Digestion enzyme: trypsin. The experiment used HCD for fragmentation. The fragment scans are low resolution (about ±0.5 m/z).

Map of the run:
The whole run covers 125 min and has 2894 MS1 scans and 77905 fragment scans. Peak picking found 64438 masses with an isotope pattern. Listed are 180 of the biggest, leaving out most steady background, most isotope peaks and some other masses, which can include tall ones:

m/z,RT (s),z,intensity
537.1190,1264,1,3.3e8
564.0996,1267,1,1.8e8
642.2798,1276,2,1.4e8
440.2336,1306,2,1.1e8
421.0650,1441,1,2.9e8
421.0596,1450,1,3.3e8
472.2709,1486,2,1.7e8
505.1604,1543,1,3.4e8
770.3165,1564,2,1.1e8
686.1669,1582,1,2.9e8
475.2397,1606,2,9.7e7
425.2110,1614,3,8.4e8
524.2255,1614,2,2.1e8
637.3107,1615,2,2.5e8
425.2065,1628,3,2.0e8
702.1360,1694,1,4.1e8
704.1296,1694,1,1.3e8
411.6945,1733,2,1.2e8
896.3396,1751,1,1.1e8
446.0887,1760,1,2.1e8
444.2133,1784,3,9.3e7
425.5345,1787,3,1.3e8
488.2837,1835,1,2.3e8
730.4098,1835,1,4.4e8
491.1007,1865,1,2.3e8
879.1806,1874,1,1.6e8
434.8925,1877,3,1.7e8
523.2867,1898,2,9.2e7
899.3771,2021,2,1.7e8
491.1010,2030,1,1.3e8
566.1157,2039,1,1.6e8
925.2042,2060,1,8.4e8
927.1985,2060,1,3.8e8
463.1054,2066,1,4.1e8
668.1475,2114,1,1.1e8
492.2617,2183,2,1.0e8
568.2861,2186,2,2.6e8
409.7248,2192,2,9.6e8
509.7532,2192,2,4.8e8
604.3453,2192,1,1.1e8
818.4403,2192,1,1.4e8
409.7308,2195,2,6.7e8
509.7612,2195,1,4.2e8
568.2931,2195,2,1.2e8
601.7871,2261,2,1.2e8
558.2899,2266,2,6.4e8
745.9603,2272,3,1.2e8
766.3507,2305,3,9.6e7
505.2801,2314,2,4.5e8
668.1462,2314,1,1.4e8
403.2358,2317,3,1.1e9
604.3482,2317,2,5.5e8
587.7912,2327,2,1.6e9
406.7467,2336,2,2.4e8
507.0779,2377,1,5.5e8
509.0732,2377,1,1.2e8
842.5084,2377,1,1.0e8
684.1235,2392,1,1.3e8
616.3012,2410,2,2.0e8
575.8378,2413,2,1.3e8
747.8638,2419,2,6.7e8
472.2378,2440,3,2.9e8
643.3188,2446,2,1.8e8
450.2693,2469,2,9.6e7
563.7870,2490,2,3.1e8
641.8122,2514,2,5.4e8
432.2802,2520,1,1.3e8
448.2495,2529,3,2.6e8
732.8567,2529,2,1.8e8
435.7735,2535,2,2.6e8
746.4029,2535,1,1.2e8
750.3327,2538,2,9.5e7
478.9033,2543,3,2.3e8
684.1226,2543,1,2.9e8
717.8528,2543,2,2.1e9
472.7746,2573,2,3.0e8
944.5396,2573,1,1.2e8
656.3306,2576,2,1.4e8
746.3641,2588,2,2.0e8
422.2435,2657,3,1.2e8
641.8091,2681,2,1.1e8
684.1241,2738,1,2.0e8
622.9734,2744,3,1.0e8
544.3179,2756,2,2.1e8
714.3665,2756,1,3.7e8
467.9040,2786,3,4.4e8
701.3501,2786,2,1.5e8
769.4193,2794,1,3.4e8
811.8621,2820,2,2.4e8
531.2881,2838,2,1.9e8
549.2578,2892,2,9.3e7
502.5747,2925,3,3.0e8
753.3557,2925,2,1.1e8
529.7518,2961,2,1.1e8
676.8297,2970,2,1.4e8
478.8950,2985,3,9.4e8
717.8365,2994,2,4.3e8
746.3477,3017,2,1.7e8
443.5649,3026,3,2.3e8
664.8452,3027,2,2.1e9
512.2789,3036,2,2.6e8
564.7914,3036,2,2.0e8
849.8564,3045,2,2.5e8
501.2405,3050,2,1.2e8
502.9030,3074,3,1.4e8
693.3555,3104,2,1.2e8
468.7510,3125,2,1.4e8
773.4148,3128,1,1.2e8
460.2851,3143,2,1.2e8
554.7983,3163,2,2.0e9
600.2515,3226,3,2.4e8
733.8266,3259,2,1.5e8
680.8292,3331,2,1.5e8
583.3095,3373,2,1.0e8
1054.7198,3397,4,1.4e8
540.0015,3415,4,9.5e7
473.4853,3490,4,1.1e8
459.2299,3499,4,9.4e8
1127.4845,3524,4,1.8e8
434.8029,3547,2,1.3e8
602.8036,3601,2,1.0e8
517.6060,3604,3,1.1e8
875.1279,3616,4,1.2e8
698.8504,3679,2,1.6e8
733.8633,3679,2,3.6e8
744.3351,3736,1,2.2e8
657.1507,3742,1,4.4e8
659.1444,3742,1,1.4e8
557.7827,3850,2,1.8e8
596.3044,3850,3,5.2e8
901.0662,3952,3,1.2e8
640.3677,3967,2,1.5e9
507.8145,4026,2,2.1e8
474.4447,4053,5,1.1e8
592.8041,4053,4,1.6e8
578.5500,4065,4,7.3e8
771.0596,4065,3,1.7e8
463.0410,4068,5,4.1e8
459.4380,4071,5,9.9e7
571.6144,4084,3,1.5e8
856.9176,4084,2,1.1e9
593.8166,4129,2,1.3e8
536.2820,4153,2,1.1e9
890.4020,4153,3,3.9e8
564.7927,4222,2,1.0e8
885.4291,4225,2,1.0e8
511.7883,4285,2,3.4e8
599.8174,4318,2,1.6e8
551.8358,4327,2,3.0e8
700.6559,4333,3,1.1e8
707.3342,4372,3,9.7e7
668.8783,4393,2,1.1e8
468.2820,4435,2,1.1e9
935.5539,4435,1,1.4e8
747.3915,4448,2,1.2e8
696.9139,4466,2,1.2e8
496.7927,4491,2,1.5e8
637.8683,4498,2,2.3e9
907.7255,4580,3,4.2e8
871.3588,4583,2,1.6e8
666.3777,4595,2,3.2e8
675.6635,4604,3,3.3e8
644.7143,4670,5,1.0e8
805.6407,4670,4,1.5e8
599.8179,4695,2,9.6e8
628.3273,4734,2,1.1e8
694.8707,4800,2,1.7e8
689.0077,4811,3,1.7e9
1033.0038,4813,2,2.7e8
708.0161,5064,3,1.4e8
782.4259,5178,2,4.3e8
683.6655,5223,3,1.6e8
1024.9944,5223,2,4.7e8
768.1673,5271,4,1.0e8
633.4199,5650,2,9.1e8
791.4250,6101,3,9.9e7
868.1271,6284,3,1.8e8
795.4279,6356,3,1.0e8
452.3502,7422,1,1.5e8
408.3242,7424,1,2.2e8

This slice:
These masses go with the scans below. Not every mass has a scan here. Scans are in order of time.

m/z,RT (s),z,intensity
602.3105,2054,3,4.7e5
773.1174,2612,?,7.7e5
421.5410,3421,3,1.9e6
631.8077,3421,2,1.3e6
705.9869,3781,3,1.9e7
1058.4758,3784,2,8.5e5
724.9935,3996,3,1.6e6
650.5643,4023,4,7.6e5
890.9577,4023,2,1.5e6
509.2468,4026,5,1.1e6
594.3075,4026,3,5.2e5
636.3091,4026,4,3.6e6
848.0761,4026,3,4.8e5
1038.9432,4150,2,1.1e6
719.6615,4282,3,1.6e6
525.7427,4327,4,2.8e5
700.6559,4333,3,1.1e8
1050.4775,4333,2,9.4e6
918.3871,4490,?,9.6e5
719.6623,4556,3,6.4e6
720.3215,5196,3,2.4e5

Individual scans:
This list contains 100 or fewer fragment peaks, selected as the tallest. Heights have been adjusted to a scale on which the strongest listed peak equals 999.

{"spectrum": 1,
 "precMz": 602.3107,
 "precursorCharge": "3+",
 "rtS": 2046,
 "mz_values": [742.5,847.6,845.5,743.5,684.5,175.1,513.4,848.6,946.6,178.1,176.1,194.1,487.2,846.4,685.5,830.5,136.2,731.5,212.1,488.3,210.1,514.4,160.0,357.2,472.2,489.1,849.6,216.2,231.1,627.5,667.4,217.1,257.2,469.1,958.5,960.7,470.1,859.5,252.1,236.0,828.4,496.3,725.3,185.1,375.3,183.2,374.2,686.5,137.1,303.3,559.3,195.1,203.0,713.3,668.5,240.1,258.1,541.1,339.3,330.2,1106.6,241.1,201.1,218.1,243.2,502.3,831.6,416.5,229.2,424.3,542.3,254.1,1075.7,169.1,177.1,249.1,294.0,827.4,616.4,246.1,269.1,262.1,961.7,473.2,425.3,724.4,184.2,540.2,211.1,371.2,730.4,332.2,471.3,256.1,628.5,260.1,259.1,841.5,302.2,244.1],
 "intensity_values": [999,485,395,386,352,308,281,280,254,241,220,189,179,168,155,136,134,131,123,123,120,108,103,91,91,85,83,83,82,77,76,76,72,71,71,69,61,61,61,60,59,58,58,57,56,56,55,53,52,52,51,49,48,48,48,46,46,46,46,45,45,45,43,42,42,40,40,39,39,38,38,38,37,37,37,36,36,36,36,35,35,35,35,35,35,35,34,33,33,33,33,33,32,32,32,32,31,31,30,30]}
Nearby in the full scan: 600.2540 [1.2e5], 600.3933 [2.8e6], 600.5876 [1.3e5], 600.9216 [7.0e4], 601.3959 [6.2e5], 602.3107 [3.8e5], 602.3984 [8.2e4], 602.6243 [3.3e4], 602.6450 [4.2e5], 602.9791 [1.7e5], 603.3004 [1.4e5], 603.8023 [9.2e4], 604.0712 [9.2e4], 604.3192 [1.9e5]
Peaks accounted for: 175.1 (y1 +R); 303.3 (y2 +K); 513.4 (y4 +PI); 627.5 (y5 +N); 684.5 (y6 +G); 847.6 (y7 +Y); 960.7 (y8 +I); 1075.7 (y9 +D); 357.2 (b3 +KEV); 472.2 (b4 +D); 559.3 (b5 +S); 616.4 (b6 +G); 730.4 (b7 +N); 845.5 (b8 +D); 958.5 (b9 +I); 339.3 (b3-H2O); 713.3 (b7-NH3); 827.4 (b8-H2O); 136.2 (imm(Y)); 473.2 (b4+i); 514.4 (y4+i); 628.5 (y5+i); 685.5 (y6+i); 846.4 (b8+i); 848.6 (y7+i); 961.7 (y8+i)
Shortlist:
- KEVDSGNDIYGNPIKR (prob. 0.99)

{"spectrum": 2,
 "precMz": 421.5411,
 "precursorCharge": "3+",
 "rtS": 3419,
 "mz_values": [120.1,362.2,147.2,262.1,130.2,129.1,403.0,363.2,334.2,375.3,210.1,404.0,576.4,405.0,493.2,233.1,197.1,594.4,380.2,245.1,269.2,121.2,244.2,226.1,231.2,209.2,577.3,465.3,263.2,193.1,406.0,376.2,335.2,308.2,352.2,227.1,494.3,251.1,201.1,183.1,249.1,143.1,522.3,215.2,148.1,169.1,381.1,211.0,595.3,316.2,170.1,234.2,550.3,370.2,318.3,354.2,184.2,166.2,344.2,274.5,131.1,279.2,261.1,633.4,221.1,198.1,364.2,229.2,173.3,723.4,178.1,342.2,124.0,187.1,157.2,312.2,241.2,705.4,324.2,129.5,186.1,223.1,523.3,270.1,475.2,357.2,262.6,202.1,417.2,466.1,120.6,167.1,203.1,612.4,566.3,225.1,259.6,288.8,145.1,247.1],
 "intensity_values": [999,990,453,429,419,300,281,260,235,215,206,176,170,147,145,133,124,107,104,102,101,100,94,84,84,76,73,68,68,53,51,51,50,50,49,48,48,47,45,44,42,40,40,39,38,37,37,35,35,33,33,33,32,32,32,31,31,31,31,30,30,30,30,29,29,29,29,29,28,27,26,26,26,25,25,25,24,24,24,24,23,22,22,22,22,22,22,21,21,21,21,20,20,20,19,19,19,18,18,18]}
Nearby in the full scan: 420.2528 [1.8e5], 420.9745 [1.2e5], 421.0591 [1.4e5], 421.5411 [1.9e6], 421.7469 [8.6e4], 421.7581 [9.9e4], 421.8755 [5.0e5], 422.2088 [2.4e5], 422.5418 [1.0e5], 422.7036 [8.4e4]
Peaks accounted for: 147.2 (y1 +K); 262.1 (y2 +D); 375.3 (y3 +L); 522.3 (y4 +F); 380.2 (b3 +EIH); 612.4 (b5 +MT); 129.1 (y1-H2O); 130.2 (y1-NH3); 244.2 (y2-H2O); 245.1 (y2-NH3); 493.2 (b4-H2O); 594.4 (b5-H2O); 362.2 (b3-H2O or b6-H2O²⁺); 120.1 (imm(F)); 376.2 (y3+i); 381.1 (b3+i); 494.3 (b4-H2O+i); 595.3 (b5-H2O+i)
Shortlist:
- EIHMTEFLDK (prob. 0.99)

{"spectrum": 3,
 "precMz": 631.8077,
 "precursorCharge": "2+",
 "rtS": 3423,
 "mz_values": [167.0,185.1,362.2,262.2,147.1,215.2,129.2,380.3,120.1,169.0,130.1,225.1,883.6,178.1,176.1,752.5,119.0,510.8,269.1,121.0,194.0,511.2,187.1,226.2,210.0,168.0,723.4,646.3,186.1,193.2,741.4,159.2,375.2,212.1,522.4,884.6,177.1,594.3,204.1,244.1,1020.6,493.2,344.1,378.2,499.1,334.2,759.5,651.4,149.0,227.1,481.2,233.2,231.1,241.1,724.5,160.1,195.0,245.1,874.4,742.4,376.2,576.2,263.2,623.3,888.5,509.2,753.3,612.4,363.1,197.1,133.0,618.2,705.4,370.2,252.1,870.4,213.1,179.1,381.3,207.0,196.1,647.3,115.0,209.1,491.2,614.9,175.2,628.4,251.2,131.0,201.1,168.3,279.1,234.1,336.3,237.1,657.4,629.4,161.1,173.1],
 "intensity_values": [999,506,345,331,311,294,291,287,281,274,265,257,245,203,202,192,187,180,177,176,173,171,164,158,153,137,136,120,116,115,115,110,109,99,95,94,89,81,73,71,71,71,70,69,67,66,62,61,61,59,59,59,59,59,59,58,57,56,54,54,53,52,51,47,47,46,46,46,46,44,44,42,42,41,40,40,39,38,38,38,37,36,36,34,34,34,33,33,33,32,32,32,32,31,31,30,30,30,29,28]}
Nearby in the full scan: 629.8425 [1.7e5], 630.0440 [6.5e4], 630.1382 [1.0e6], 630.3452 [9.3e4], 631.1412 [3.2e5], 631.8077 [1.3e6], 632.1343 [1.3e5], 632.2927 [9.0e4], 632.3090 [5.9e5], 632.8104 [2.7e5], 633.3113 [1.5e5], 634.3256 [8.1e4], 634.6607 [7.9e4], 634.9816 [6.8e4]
The same neutral mass as scan 2, in a different charge state and at about the same time. Shared peaks include that scan's b3, b5, y1, y2, y3 and y4.
Peaks accounted for: 147.1 (y1 +K); 262.2 (y2 +D); 375.2 (y3 +L); 522.4 (y4 +F); 651.4 (y5 +E); 752.5 (y6 +T); 883.6 (y7 +M); 1020.6 (y8 +H); 510.8 (y8²⁺); 380.3 (b3 +EIH); 511.2 (b4 +M); 612.4 (b5 +T); 741.4 (b6 +E); 888.5 (b7 +F); 129.2 (y1-H2O); 244.1 (y2-H2O); 225.1 (b2-H2O); 362.2 (b3-H2O); 493.2 (b4-H2O); 594.3 (b5-H2O); 723.4 (b6-H2O); 870.4 (b7-H2O); 215.2 (a2); 120.1 (imm(F)); 363.1 (b3-H2O+i); 381.3 (b3+i); 724.5 (b6-H2O+i); 742.4 (b6+i); 753.3 (y6+i); 884.6 (y7+i)
Shortlist:
- EIHMTEFLDK (prob. 0.99)

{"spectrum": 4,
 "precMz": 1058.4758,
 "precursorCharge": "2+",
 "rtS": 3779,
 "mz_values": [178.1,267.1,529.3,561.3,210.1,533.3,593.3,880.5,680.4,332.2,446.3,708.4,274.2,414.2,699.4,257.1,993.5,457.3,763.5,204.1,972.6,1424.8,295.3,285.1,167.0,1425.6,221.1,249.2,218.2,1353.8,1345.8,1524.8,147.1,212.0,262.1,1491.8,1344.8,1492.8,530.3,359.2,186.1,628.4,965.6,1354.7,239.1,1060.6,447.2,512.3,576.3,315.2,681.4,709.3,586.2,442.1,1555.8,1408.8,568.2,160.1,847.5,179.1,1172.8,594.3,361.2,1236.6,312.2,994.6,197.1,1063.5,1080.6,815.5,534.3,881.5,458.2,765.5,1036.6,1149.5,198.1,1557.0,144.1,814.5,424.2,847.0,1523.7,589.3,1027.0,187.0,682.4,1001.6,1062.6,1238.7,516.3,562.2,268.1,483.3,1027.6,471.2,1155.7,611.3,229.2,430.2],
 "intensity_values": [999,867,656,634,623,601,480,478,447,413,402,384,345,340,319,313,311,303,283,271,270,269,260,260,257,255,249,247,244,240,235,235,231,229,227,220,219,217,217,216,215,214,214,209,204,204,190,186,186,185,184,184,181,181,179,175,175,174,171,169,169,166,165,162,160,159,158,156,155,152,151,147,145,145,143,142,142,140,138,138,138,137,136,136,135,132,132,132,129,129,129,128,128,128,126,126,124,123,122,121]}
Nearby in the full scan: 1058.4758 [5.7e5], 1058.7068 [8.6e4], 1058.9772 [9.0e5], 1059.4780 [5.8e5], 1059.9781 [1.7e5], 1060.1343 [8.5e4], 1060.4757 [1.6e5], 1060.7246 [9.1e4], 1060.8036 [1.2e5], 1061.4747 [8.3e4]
Peaks accounted for: 147.1 (y1 +K); 218.2 (y2 +A); 332.2 (y3 +N); 446.3 (y4 +N); 593.3 (y5 +M[Oxidation]); 763.5 (y7 +AV); 1036.6 (y10 +SAD); 1236.6 (y12 +LS); 1408.8 (y14 +GD); 1555.8 (y15 +F); 847.0 (y16²⁺ +H); 295.3 (b2 +FF); 424.2 (b3 +E); 561.3 (b4 +H); 708.4 (b5 +F); 765.5 (b6 +G); 880.5 (b7 +D); 993.5 (b8 +L); 1080.6 (b9 +S); 1238.7 (b11 +SA); 1353.8 (b12 +D); 1424.8 (b13 +A); 1523.7 (b14 +V); 576.3 (y5-NH3); 1062.6 (b9-H2O); 1149.5 (b10-H2O); 267.1 (a2); 533.3 (a4); 680.4 (a5); 965.6 (a8); 562.2 (b4+i); 594.3 (y5+i); 709.3 (b5+i); 881.5 (b7+i); 994.6 (b8+i); 1354.7 (b12+i); 1425.6 (b13+i); 1557.0 (y15+i)
Shortlist:
- FFEHFGDLSSADAVM[Oxidation]NNAK (prob. 0.99)

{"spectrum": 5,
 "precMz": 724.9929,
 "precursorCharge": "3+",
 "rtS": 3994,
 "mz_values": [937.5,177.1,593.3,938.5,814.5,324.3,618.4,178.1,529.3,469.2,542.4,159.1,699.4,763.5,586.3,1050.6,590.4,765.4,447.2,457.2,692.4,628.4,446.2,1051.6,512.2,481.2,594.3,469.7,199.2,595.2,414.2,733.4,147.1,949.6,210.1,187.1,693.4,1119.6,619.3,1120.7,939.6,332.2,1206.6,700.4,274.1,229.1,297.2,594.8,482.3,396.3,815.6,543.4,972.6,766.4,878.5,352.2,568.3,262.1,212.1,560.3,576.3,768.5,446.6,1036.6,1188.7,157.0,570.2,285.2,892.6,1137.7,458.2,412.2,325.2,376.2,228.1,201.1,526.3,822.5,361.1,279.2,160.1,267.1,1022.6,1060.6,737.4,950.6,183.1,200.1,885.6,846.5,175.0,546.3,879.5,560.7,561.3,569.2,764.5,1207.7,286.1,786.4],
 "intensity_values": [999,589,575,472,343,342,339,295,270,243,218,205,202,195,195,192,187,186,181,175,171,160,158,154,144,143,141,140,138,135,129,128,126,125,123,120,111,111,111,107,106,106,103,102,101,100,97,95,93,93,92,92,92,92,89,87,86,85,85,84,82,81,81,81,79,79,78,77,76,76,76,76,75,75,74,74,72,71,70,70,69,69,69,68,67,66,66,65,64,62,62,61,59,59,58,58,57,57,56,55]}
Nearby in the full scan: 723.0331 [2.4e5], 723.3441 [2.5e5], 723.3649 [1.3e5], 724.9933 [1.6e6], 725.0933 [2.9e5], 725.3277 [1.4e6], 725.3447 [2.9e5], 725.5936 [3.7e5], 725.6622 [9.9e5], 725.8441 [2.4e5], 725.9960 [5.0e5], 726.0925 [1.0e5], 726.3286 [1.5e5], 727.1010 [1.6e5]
Compared with scan 4, the neutral mass is about 57.02 Da heavier. Shared peaks include scan 4's y1, y3, y4, y5, y7 and y10. Moved by the same mass: scan 4's b2 to 352.2, b4 to 618.4, b5 to 765.4, b6 to 822.5, b7 to 937.5.
Peaks accounted for: 147.1 (y1 +K); 332.2 (y3 +NA); 446.2 (y4 +N); 593.3 (y5 +M[Oxidation]); 297.2 (y5²⁺); 692.4 (y6 +V); 763.5 (y7 +A); 878.5 (y8 +D); 949.6 (y9 +A); 1036.6 (y10 +S); 352.2 (b2 +[Carbamidomethyl]-FF); 618.4 (b4 +EH); 765.4 (b5 +F); 822.5 (b6 +G); 937.5 (b7 +D); 469.2 (b7²⁺); 1050.6 (b8 +L); 1137.7 (b9 +S); 1119.6 (b9-H2O); 1206.6 (b10-H2O); 177.1 (a1); 324.3 (a2); 737.4 (a5); 594.3 (y5+i); 619.3 (b4+i); 764.5 (y7+i); 766.4 (b5+i); 879.5 (y8+i); 938.5 (b7+i); 950.6 (y9+i); 1051.6 (b8+i); 1207.7 (b10-H2O+i)
Shortlist:
- [Carbamidomethyl]-FFEHFGDLSSADAVM[Oxidation]NNAK (prob. 0.65)

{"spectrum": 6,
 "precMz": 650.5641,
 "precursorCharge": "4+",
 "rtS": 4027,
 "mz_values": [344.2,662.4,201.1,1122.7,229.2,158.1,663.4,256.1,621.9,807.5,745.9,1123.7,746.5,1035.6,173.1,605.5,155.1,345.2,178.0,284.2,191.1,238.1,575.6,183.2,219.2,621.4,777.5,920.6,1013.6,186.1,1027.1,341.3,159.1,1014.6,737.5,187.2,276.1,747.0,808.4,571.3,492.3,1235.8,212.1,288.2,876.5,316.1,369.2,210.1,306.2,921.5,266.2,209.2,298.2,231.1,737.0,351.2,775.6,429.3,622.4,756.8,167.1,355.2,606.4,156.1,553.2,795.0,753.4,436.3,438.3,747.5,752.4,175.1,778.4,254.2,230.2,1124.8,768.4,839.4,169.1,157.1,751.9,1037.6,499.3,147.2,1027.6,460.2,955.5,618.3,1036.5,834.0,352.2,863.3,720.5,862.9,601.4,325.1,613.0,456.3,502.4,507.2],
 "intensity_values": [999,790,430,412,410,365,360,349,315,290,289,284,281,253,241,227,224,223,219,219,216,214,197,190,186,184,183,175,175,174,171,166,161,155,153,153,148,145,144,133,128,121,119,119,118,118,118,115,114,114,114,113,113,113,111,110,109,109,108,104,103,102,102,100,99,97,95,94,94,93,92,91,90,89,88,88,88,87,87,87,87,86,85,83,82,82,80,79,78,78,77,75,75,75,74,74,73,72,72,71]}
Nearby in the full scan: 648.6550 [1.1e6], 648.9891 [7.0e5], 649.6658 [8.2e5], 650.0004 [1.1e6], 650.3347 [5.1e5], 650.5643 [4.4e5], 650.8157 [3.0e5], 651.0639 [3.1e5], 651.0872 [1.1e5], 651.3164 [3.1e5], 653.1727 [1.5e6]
Peaks accounted for: 175.1 (y1 +R); 436.3 (y3 +NF); 662.4 (y5 +PE); 777.5 (y6 +D); 876.5 (y7 +V); 1013.6 (y8 +H); 507.2 (y8²⁺); 834.0 (y13²⁺); 306.2 (b3 +GTF); 737.5 (b13²⁺); 158.1 (y1-NH3); 288.2 (b3-H2O); 663.4 (y5+i); 778.4 (y6+i)
Shortlist:
- GTFANLSELHC[Carbamidomethyl]DKLHVDPENFR (prob. 0.55)
- [Carbamidomethyl]-GAFASLSELHC[Carbamidomethyl]DKLHVDPENFR (prob. 0.15)
- GAFASLSE[Carbamidomethyl]LHC[Carbamidomethyl]DKLHVDPENFR (prob. 0.05)
- GAFASLSELH[Carbamidomethyl]C[Carbamidomethyl]DKLHVDPENFR (prob. 0.05)

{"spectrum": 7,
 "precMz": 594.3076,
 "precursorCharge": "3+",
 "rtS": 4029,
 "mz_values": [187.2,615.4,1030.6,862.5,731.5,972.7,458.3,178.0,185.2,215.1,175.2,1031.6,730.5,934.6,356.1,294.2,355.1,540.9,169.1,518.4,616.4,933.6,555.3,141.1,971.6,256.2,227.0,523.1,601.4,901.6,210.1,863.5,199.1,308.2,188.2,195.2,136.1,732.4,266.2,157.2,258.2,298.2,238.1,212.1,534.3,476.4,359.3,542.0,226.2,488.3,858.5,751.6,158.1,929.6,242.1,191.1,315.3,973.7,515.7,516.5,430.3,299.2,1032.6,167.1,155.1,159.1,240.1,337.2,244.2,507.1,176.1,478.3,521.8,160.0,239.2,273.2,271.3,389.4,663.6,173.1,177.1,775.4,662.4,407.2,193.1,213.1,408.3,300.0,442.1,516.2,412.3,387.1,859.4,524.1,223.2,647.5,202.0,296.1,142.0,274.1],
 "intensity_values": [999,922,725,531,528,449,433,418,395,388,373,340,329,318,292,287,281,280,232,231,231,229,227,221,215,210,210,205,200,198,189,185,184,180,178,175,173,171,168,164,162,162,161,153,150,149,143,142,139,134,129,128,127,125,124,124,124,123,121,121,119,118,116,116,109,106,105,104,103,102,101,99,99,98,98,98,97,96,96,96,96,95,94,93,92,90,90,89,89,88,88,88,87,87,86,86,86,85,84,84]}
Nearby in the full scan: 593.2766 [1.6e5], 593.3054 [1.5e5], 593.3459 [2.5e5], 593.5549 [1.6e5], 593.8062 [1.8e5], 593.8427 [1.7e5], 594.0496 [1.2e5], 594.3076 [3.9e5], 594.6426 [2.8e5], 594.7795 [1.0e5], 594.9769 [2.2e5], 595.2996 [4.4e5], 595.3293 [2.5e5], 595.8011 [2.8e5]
Peaks accounted for: 175.2 (y1 +R); 389.4 (y3 +LT); 518.4 (y4 +E); 615.4 (y5 +P); 775.4 (y6 +C[Carbamidomethyl]); 862.5 (y7 +S); 933.6 (y8 +A); 1030.6 (y9 +P); 662.4 (y12²⁺ +PPV); 185.2 (b2 +LA); 458.3 (b4 +LC[Carbamidomethyl]); 555.3 (b5 +P); 751.6 (b7 +PV); 901.6 (b9-H2O); 157.2 (a2 or y1-H2O); 616.4 (y5+i); 863.5 (y7+i); 1031.6 (y9+i)
Shortlist:
- LALC[Carbamidomethyl]PPVPASC[Carbamidomethyl]PELTR (prob. 0.99)

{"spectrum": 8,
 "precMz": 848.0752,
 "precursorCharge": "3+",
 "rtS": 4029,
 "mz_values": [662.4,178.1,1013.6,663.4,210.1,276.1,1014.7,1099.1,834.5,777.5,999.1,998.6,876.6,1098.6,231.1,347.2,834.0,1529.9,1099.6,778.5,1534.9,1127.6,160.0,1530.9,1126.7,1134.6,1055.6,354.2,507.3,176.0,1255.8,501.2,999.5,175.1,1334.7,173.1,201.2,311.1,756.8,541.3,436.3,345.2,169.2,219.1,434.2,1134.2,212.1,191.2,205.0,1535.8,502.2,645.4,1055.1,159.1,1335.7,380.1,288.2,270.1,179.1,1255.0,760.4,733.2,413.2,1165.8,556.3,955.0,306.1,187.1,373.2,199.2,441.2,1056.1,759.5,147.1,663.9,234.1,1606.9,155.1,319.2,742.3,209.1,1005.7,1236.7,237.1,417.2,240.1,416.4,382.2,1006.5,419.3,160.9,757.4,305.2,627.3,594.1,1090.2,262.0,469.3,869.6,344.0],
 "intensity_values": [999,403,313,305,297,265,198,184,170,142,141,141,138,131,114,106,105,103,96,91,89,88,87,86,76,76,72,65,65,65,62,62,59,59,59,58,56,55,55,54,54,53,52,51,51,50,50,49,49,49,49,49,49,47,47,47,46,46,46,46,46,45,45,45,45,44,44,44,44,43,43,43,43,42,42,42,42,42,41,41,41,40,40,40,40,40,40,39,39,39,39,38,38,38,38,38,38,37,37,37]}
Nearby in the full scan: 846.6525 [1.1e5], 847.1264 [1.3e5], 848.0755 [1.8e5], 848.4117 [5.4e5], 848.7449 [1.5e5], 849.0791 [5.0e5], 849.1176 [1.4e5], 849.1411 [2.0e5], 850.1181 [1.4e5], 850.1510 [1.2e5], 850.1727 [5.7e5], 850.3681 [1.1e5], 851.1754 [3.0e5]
Peaks accounted for: 436.3 (y3 +NFR); 662.4 (y5 +PE); 777.5 (y6 +D); 1126.7 (y9 +LHV); 955.0 (y15²⁺); 998.6 (y16²⁺ +S); 1055.1 (y17²⁺ +L); 1098.6 (y18²⁺ +S); 1134.2 (y19²⁺ +A); 276.1 (b3 +GAF); 347.2 (b4 +A); 434.2 (b5 +S); 419.3 (y3-NH3); 759.5 (y6-H2O); 760.4 (y6-NH3); 416.4 (b5-H2O); 834.0 (y13²⁺ or b15²⁺); 876.6 (y7 or b9); 1013.6 (y8 or b10); 1529.9 (y12 or b14); 663.4 (y5+i); 778.5 (y6+i)
Shortlist:
- GAFASLSELHC[Carbamidomethyl]DKLHVDPENFR (prob. 0.99)

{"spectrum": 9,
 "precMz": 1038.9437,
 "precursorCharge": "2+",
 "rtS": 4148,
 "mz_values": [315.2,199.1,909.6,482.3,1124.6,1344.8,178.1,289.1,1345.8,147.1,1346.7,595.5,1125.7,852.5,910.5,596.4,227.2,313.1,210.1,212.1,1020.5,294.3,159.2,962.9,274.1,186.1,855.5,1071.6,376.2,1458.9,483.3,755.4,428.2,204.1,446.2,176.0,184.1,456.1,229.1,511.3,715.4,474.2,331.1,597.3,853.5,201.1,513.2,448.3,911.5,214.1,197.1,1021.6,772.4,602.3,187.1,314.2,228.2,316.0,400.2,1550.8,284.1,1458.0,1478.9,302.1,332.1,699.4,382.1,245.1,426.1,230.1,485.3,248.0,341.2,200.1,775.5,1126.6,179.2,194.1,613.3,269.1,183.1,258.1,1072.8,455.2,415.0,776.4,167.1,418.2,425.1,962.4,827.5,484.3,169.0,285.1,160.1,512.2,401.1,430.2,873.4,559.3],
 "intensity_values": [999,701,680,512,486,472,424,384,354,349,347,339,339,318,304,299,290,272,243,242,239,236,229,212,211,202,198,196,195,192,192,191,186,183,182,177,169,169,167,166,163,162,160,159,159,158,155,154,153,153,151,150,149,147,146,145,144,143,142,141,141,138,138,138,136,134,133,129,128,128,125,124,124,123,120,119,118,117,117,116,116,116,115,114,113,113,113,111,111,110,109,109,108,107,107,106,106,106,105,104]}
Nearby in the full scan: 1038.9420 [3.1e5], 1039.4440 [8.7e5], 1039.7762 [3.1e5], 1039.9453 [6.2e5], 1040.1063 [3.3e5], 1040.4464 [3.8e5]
Peaks accounted for: 147.1 (y1 +K); 294.3 (y2 +F); 482.3 (y4 +GM); 595.5 (y5 +L); 755.4 (y6 +C[Carbamidomethyl]); 852.5 (y7 +P); 909.6 (y8 +G); 1124.6 (y10 +SQ); 1344.8 (y12 +GY); 873.4 (y15²⁺ +C[Carbamidomethyl]QL); 245.1 (b2 +ED); 1020.5 (y9-NH3); 227.2 (b2-H2O); 474.2 (b4-H2O); 602.3 (b5-H2O); 715.4 (b6-H2O); 772.4 (b7-H2O); 483.3 (y4+i); 853.5 (y7+i); 910.5 (y8+i); 1021.6 (y9-NH3+i); 1125.7 (y10+i); 1345.8 (y12+i)
Shortlist:
- EDSC[Carbamidomethyl]QLGYSQGPC[Carbamidomethyl]LGMFK (prob. 0.99)

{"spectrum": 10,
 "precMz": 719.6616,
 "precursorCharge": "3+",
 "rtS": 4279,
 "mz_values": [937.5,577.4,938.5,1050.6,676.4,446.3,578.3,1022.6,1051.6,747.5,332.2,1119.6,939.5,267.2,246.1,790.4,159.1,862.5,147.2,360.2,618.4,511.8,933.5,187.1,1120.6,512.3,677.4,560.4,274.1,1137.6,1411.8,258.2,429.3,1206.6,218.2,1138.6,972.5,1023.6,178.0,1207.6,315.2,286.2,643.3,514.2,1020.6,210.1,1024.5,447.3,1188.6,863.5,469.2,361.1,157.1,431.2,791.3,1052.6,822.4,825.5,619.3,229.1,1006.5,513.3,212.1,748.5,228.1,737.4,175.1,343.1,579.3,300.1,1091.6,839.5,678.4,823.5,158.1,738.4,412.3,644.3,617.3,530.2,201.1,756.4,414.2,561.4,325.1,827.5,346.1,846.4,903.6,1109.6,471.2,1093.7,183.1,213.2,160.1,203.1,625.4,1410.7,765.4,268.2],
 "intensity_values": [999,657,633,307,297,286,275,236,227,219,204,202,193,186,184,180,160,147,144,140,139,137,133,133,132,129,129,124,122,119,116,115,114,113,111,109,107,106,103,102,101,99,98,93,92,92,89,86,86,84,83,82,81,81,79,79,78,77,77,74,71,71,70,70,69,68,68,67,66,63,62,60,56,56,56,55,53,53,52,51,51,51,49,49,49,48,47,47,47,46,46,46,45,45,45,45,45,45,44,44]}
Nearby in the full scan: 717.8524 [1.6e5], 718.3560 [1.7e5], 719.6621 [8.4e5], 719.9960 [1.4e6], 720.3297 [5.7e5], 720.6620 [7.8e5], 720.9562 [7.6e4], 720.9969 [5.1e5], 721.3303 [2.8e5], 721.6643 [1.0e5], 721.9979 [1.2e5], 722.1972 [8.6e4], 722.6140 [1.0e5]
Peaks accounted for: 147.2 (y1 +K); 218.2 (y2 +A); 332.2 (y3 +N); 446.3 (y4 +N); 577.4 (y5 +M); 676.4 (y6 +V); 747.5 (y7 +A); 862.5 (y8 +D); 933.5 (y9 +A); 1020.6 (y10 +S); 618.4 (b4); 765.4 (b5 +F); 822.4 (b6 +G); 937.5 (b7 +D); 469.2 (b7²⁺); 1050.6 (b8 +L); 1137.6 (b9 +S); 1410.7 (b12 +SAD); 315.2 (y3-NH3); 429.3 (y4-NH3); 1119.6 (b9-H2O); 1206.6 (b10-H2O); 267.2 (a2); 737.4 (a5); 1022.6 (a8); 560.4 (y5-NH3 or b9-H2O²⁺); 447.3 (y4+i); 578.3 (y5+i); 677.4 (y6+i); 748.5 (y7+i); 863.5 (y8+i); 938.5 (b7+i); 1051.6 (b8+i); 1120.6 (b9-H2O+i); 1207.6 (b10-H2O+i)
Shortlist:
- FFEH[Carbamidomethyl]FGDLSSADAVMNNAK (prob. 0.30)
- [Carbamidomethyl]-FFEHFGDLSSADAVMNNAK (prob. 0.25)
- FFE[Carbamidomethyl]HFGDLSSADAVMNNAK (prob. 0.10)
The site of the modification is ambiguous.

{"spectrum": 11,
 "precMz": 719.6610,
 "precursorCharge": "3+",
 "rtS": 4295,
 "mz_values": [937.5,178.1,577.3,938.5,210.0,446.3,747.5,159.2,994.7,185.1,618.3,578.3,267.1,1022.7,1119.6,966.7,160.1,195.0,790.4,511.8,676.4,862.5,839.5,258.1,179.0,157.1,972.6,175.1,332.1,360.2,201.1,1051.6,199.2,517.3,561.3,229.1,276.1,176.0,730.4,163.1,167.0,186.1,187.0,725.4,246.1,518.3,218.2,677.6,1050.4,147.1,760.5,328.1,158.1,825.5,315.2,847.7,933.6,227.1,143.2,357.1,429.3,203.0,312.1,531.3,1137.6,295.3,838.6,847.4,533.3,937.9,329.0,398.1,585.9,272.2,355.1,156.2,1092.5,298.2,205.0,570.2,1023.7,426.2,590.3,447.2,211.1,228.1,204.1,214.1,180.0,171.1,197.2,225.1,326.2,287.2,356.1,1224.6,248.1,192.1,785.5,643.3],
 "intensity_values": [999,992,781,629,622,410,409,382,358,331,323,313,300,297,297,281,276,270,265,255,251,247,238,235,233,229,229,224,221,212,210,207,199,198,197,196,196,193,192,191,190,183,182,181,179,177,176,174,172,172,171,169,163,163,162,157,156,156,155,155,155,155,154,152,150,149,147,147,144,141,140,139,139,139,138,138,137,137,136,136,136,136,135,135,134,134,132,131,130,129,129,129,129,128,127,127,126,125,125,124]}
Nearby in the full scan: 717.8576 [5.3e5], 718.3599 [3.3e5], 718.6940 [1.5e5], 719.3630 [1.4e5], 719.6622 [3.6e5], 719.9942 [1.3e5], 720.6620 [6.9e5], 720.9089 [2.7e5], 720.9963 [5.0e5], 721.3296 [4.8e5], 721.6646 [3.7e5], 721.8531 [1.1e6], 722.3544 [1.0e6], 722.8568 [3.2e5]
Peaks accounted for: 147.1 (y1 +K); 218.2 (y2 +A); 446.3 (y4 +NN); 577.3 (y5 +M); 676.4 (y6 +V); 747.5 (y7 +A); 862.5 (y8 +D); 933.6 (y9 +A); 295.3 (b2 +FF); 618.3 (b4 +EH[Carbamidomethyl]); 937.5 (b7 +FGD); 1050.4 (b8 +L); 1137.6 (b9 +S); 1224.6 (b10 +S); 315.2 (y3-NH3); 429.3 (y4-NH3); 730.4 (y7-NH3); 267.1 (a2); 590.3 (a4); 447.2 (y4+i); 578.3 (y5+i)
Shortlist:
- FFEH[Carbamidomethyl]FGDLSSADAVMNNAK (prob. 0.30)
- [Carbamidomethyl]-FFEHFGDLSSADAVMNNAK (prob. 0.15)
- FFE[Carbamidomethyl]HFGDLSSADAVMNNAK (prob. 0.15)
- FFEHFGD[Carbamidomethyl]LSSADAVMNNAK (prob. 0.15)
The site of the modification is ambiguous.

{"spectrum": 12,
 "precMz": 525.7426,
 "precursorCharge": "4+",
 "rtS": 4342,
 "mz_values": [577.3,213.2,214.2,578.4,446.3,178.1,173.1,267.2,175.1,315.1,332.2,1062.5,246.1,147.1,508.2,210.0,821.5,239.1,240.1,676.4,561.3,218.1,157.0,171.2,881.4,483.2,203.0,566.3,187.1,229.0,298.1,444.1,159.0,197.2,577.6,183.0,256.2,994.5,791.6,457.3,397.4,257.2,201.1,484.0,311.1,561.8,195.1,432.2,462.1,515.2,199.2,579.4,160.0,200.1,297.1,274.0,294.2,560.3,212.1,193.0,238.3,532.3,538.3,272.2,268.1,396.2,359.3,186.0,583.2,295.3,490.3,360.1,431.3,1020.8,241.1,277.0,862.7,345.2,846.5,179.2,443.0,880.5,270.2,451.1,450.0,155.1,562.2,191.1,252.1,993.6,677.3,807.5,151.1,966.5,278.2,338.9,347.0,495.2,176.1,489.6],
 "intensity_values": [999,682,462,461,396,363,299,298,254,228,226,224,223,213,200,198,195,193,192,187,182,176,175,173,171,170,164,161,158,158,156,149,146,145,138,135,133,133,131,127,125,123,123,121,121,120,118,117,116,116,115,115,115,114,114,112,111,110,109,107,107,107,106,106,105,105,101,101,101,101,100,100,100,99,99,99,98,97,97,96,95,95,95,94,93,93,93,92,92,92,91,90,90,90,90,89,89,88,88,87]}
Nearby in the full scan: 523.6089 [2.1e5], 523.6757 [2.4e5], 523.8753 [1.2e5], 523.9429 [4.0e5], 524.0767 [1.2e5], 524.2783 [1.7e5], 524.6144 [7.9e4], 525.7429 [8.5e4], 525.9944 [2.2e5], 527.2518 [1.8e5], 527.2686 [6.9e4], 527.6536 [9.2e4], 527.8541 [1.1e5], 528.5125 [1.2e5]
Against scan 4, the neutral mass is about 16.00 Da lighter. Recurring here: scan 4's b4, b8, y1, y2, y3 and y4. Moved by the same mass: scan 4's y5 to 577.3.
Peaks accounted for: 147.1 (y1 +K); 218.1 (y2 +A); 332.2 (y3 +N); 446.3 (y4 +N); 577.3 (y5 +M); 676.4 (y6 +V); 561.3 (b4); 993.6 (b8); 201.1 (y2-NH3); 267.2 (a2); 396.2 (a3)
Shortlist:
- FFEHFGDLSSADAVMNNAK (prob. 0.99)

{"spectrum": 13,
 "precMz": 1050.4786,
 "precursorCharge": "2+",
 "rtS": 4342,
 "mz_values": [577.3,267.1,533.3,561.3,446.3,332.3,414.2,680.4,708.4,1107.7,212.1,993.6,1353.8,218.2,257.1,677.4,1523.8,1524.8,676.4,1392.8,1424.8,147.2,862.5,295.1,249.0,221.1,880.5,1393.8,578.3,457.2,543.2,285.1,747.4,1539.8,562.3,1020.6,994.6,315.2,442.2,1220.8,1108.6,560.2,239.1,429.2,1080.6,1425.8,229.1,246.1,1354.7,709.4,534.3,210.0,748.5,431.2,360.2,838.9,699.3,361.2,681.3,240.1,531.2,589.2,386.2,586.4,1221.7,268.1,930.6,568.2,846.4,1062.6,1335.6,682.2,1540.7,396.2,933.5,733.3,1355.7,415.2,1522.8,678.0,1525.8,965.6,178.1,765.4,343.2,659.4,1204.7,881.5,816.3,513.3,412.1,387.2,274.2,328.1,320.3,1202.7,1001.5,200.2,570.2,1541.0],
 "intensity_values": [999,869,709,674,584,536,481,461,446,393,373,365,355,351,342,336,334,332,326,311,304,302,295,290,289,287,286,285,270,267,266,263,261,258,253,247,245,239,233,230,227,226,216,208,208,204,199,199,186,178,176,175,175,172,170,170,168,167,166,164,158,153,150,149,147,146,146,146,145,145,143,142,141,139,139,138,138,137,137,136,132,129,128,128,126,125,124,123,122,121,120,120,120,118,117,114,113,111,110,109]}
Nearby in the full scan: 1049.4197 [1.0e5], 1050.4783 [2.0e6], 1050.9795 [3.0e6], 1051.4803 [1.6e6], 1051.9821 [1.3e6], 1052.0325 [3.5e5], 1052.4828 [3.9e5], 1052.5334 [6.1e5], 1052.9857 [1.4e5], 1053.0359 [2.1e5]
The same neutral mass as scan 12, in a different charge state and at about the same time. Shared peaks include that scan's b4, b8, y1, y2, y3, y4, y5 and y6.
Peaks accounted for: 147.2 (y1 +K); 218.2 (y2 +A); 332.3 (y3 +N); 446.3 (y4 +N); 577.3 (y5 +M); 676.4 (y6 +V); 862.5 (y8 +DA); 933.5 (y9 +A); 1020.6 (y10 +S); 1107.7 (y11 +S); 1220.8 (y12 +L); 1392.8 (y14 +GD); 1539.8 (y15 +F); 295.1 (b2 +FF); 561.3 (b4 +EH); 708.4 (b5 +F); 765.4 (b6 +G); 880.5 (b7 +D); 993.6 (b8 +L); 1080.6 (b9 +S); 1353.8 (b12 +SAD); 677.4 (b12²⁺); 1424.8 (b13 +A); 1523.8 (b14 +V); 200.2 (y2-H2O); 1202.7 (y12-H2O); 543.2 (b4-H2O); 1062.6 (b9-H2O); 267.1 (a2); 396.2 (a3); 533.3 (a4); 680.4 (a5); 965.6 (a8); 659.4 (y6-NH3 or y13-H2O²⁺); 747.4 (y7 or b6-H2O); 1335.6 (y13 or b12-H2O); 562.3 (b4+i); 578.3 (y5+i); 709.4 (b5+i); 881.5 (b7+i); 994.6 (b8+i); 1108.6 (y11+i); 1221.7 (y12+i); 1354.7 (b12+i); 1393.8 (y14+i); 1425.8 (b13+i); 1524.8 (b14+i); 1540.7 (y15+i)
Shortlist:
- FFEHFGDLSSADAVMNNAK (prob. 0.99)

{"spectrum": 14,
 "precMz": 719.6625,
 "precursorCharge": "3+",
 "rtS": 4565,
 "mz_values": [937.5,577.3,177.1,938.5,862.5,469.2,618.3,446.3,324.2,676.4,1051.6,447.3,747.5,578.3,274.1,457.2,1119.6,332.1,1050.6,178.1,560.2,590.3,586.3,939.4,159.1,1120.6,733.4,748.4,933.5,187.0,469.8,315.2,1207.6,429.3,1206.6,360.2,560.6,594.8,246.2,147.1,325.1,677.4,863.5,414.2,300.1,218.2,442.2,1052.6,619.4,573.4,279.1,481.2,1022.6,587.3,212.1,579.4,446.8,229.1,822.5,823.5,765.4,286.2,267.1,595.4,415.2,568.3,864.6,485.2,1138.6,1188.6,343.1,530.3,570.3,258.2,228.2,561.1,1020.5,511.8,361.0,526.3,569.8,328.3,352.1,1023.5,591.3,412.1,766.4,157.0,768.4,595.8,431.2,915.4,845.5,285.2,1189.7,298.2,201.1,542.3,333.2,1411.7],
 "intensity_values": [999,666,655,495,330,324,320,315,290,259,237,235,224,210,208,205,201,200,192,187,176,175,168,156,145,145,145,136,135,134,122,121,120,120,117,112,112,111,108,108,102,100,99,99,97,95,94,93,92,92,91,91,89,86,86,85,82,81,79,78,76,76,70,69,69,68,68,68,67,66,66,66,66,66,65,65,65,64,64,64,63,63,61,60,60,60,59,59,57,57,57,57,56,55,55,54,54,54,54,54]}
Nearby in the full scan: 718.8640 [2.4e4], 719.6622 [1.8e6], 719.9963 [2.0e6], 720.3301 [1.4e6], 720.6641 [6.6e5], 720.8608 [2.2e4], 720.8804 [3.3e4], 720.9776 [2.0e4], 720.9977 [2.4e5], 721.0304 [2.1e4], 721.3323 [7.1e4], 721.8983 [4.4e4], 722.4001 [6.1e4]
Compared with scan 13, the neutral mass is about 57.02 Da heavier. The peaks in common include that scan's y2, y3, y4, y5, y6, y8, y9 and y10. Shifted by that mass: scan 13's b2 to 352.1, b4 to 618.3, b5 to 765.4, b6 to 822.5, b7 to 937.5.
Peaks accounted for: 147.1 (y1 +K); 218.2 (y2 +A); 332.1 (y3 +N); 446.3 (y4 +N); 577.3 (y5 +M); 676.4 (y6 +V); 747.5 (y7 +A); 862.5 (y8 +D); 933.5 (y9 +A); 1020.5 (y10 +S); 352.1 (b2 +[Carbamidomethyl]-FF); 481.2 (b3 +E); 618.3 (b4 +H); 765.4 (b5 +F); 822.5 (b6 +G); 937.5 (b7 +D); 469.2 (b7²⁺); 1050.6 (b8 +L); 201.1 (y2-NH3); 429.3 (y4-NH3); 845.5 (y8-NH3); 1119.6 (b9-H2O); 177.1 (a1); 324.2 (a2); 578.3 (y5+i); 619.4 (b4+i); 677.4 (y6+i); 748.4 (y7+i); 863.5 (y8+i); 938.5 (b7+i); 1120.6 (b9-H2O+i)
Shortlist:
- [Carbamidomethyl]-FFEHFGDLSSADAVMNNAK (prob. 0.65)

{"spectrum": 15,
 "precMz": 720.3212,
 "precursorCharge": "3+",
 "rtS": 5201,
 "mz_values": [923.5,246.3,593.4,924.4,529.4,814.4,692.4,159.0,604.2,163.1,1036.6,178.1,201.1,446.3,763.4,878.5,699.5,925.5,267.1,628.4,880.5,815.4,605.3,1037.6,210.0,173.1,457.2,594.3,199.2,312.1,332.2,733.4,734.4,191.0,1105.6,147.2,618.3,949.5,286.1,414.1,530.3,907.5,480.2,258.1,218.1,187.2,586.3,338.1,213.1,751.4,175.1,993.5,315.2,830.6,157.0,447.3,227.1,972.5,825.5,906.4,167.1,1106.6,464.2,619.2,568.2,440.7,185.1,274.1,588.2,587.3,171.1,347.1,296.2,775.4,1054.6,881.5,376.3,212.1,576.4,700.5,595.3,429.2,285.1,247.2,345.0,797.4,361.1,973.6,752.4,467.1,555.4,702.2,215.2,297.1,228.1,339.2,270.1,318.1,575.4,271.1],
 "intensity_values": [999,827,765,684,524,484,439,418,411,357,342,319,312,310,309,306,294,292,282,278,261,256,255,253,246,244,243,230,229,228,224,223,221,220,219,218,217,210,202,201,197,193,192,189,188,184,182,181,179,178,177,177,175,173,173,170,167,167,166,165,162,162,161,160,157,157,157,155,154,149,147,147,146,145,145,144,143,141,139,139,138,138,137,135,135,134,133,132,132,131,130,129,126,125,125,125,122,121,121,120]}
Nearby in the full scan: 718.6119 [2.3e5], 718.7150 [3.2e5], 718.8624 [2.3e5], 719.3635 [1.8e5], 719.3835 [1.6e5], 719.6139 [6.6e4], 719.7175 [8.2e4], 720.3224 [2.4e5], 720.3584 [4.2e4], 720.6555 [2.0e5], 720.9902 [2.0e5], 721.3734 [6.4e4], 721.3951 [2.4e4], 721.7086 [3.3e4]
Compared with scan 4, the neutral mass is about 43.00 Da heavier. Shared peaks include scan 4's y1, y3, y4, y5, y7 and y10. Moved by the same mass: that scan's b4 to 604.2, b5 to 751.4, b7 to 923.5.
Peaks accounted for: 147.2 (y1 +K); 332.2 (y3 +NA); 446.3 (y4 +N); 593.4 (y5 +M[Oxidation]); 692.4 (y6 +V); 763.4 (y7 +A); 878.5 (y8 +D); 949.5 (y9 +A); 1036.6 (y10 +S); 604.2 (b4); 751.4 (b5 +F); 376.3 (b5²⁺); 923.5 (b7 +GD); 315.2 (y3-NH3); 575.4 (y5-H2O); 586.3 (b4-H2O); 733.4 (b5-H2O); 163.1 (a1); 576.4 (y5-NH3 or a4); 594.3 (y5+i); 924.4 (b7+i); 1037.6 (y10+i)
Shortlist:
- [Carbamyl]-FFEHFGDLSSADAVM[Oxidation]NNAK (prob. 0.90)

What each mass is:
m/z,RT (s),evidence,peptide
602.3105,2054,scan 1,KEVDSGNDIYGNPIKR
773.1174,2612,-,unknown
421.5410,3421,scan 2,EIHMTEFLDK
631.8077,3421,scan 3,EIHMTEFLDK
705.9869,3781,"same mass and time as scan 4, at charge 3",FFEHFGDLSSADAVM[Oxidation]NNAK
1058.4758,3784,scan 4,FFEHFGDLSSADAVM[Oxidation]NNAK
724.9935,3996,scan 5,[Carbamidomethyl]-FFEHFGDLSSADAVM[Oxidation]NNAK (uncertain)
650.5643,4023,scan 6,GTFANLSELHC[Carbamidomethyl]DKLHVDPENFR (uncertain)
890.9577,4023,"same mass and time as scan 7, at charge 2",LALC[Carbamidomethyl]PPVPASC[Carbamidomethyl]PELTR
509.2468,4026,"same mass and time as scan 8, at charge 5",GAFASLSELHC[Carbamidomethyl]DKLHVDPENFR
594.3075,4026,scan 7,LALC[Carbamidomethyl]PPVPASC[Carbamidomethyl]PELTR
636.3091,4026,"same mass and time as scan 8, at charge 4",GAFASLSELHC[Carbamidomethyl]DKLHVDPENFR
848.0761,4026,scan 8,GAFASLSELHC[Carbamidomethyl]DKLHVDPENFR
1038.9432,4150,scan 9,EDSC[Carbamidomethyl]QLGYSQGPC[Carbamidomethyl]LGMFK
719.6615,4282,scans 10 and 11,FFEH[Carbamidomethyl]FGDLSSADAVMNNAK (only a guess)
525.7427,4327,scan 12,FFEHFGDLSSADAVMNNAK
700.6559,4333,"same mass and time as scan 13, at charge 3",FFEHFGDLSSADAVMNNAK
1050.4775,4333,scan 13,FFEHFGDLSSADAVMNNAK
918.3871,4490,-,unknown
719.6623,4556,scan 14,[Carbamidomethyl]-FFEHFGDLSSADAVMNNAK (uncertain)
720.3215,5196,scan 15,[Carbamyl]-FFEHFGDLSSADAVM[Oxidation]NNAK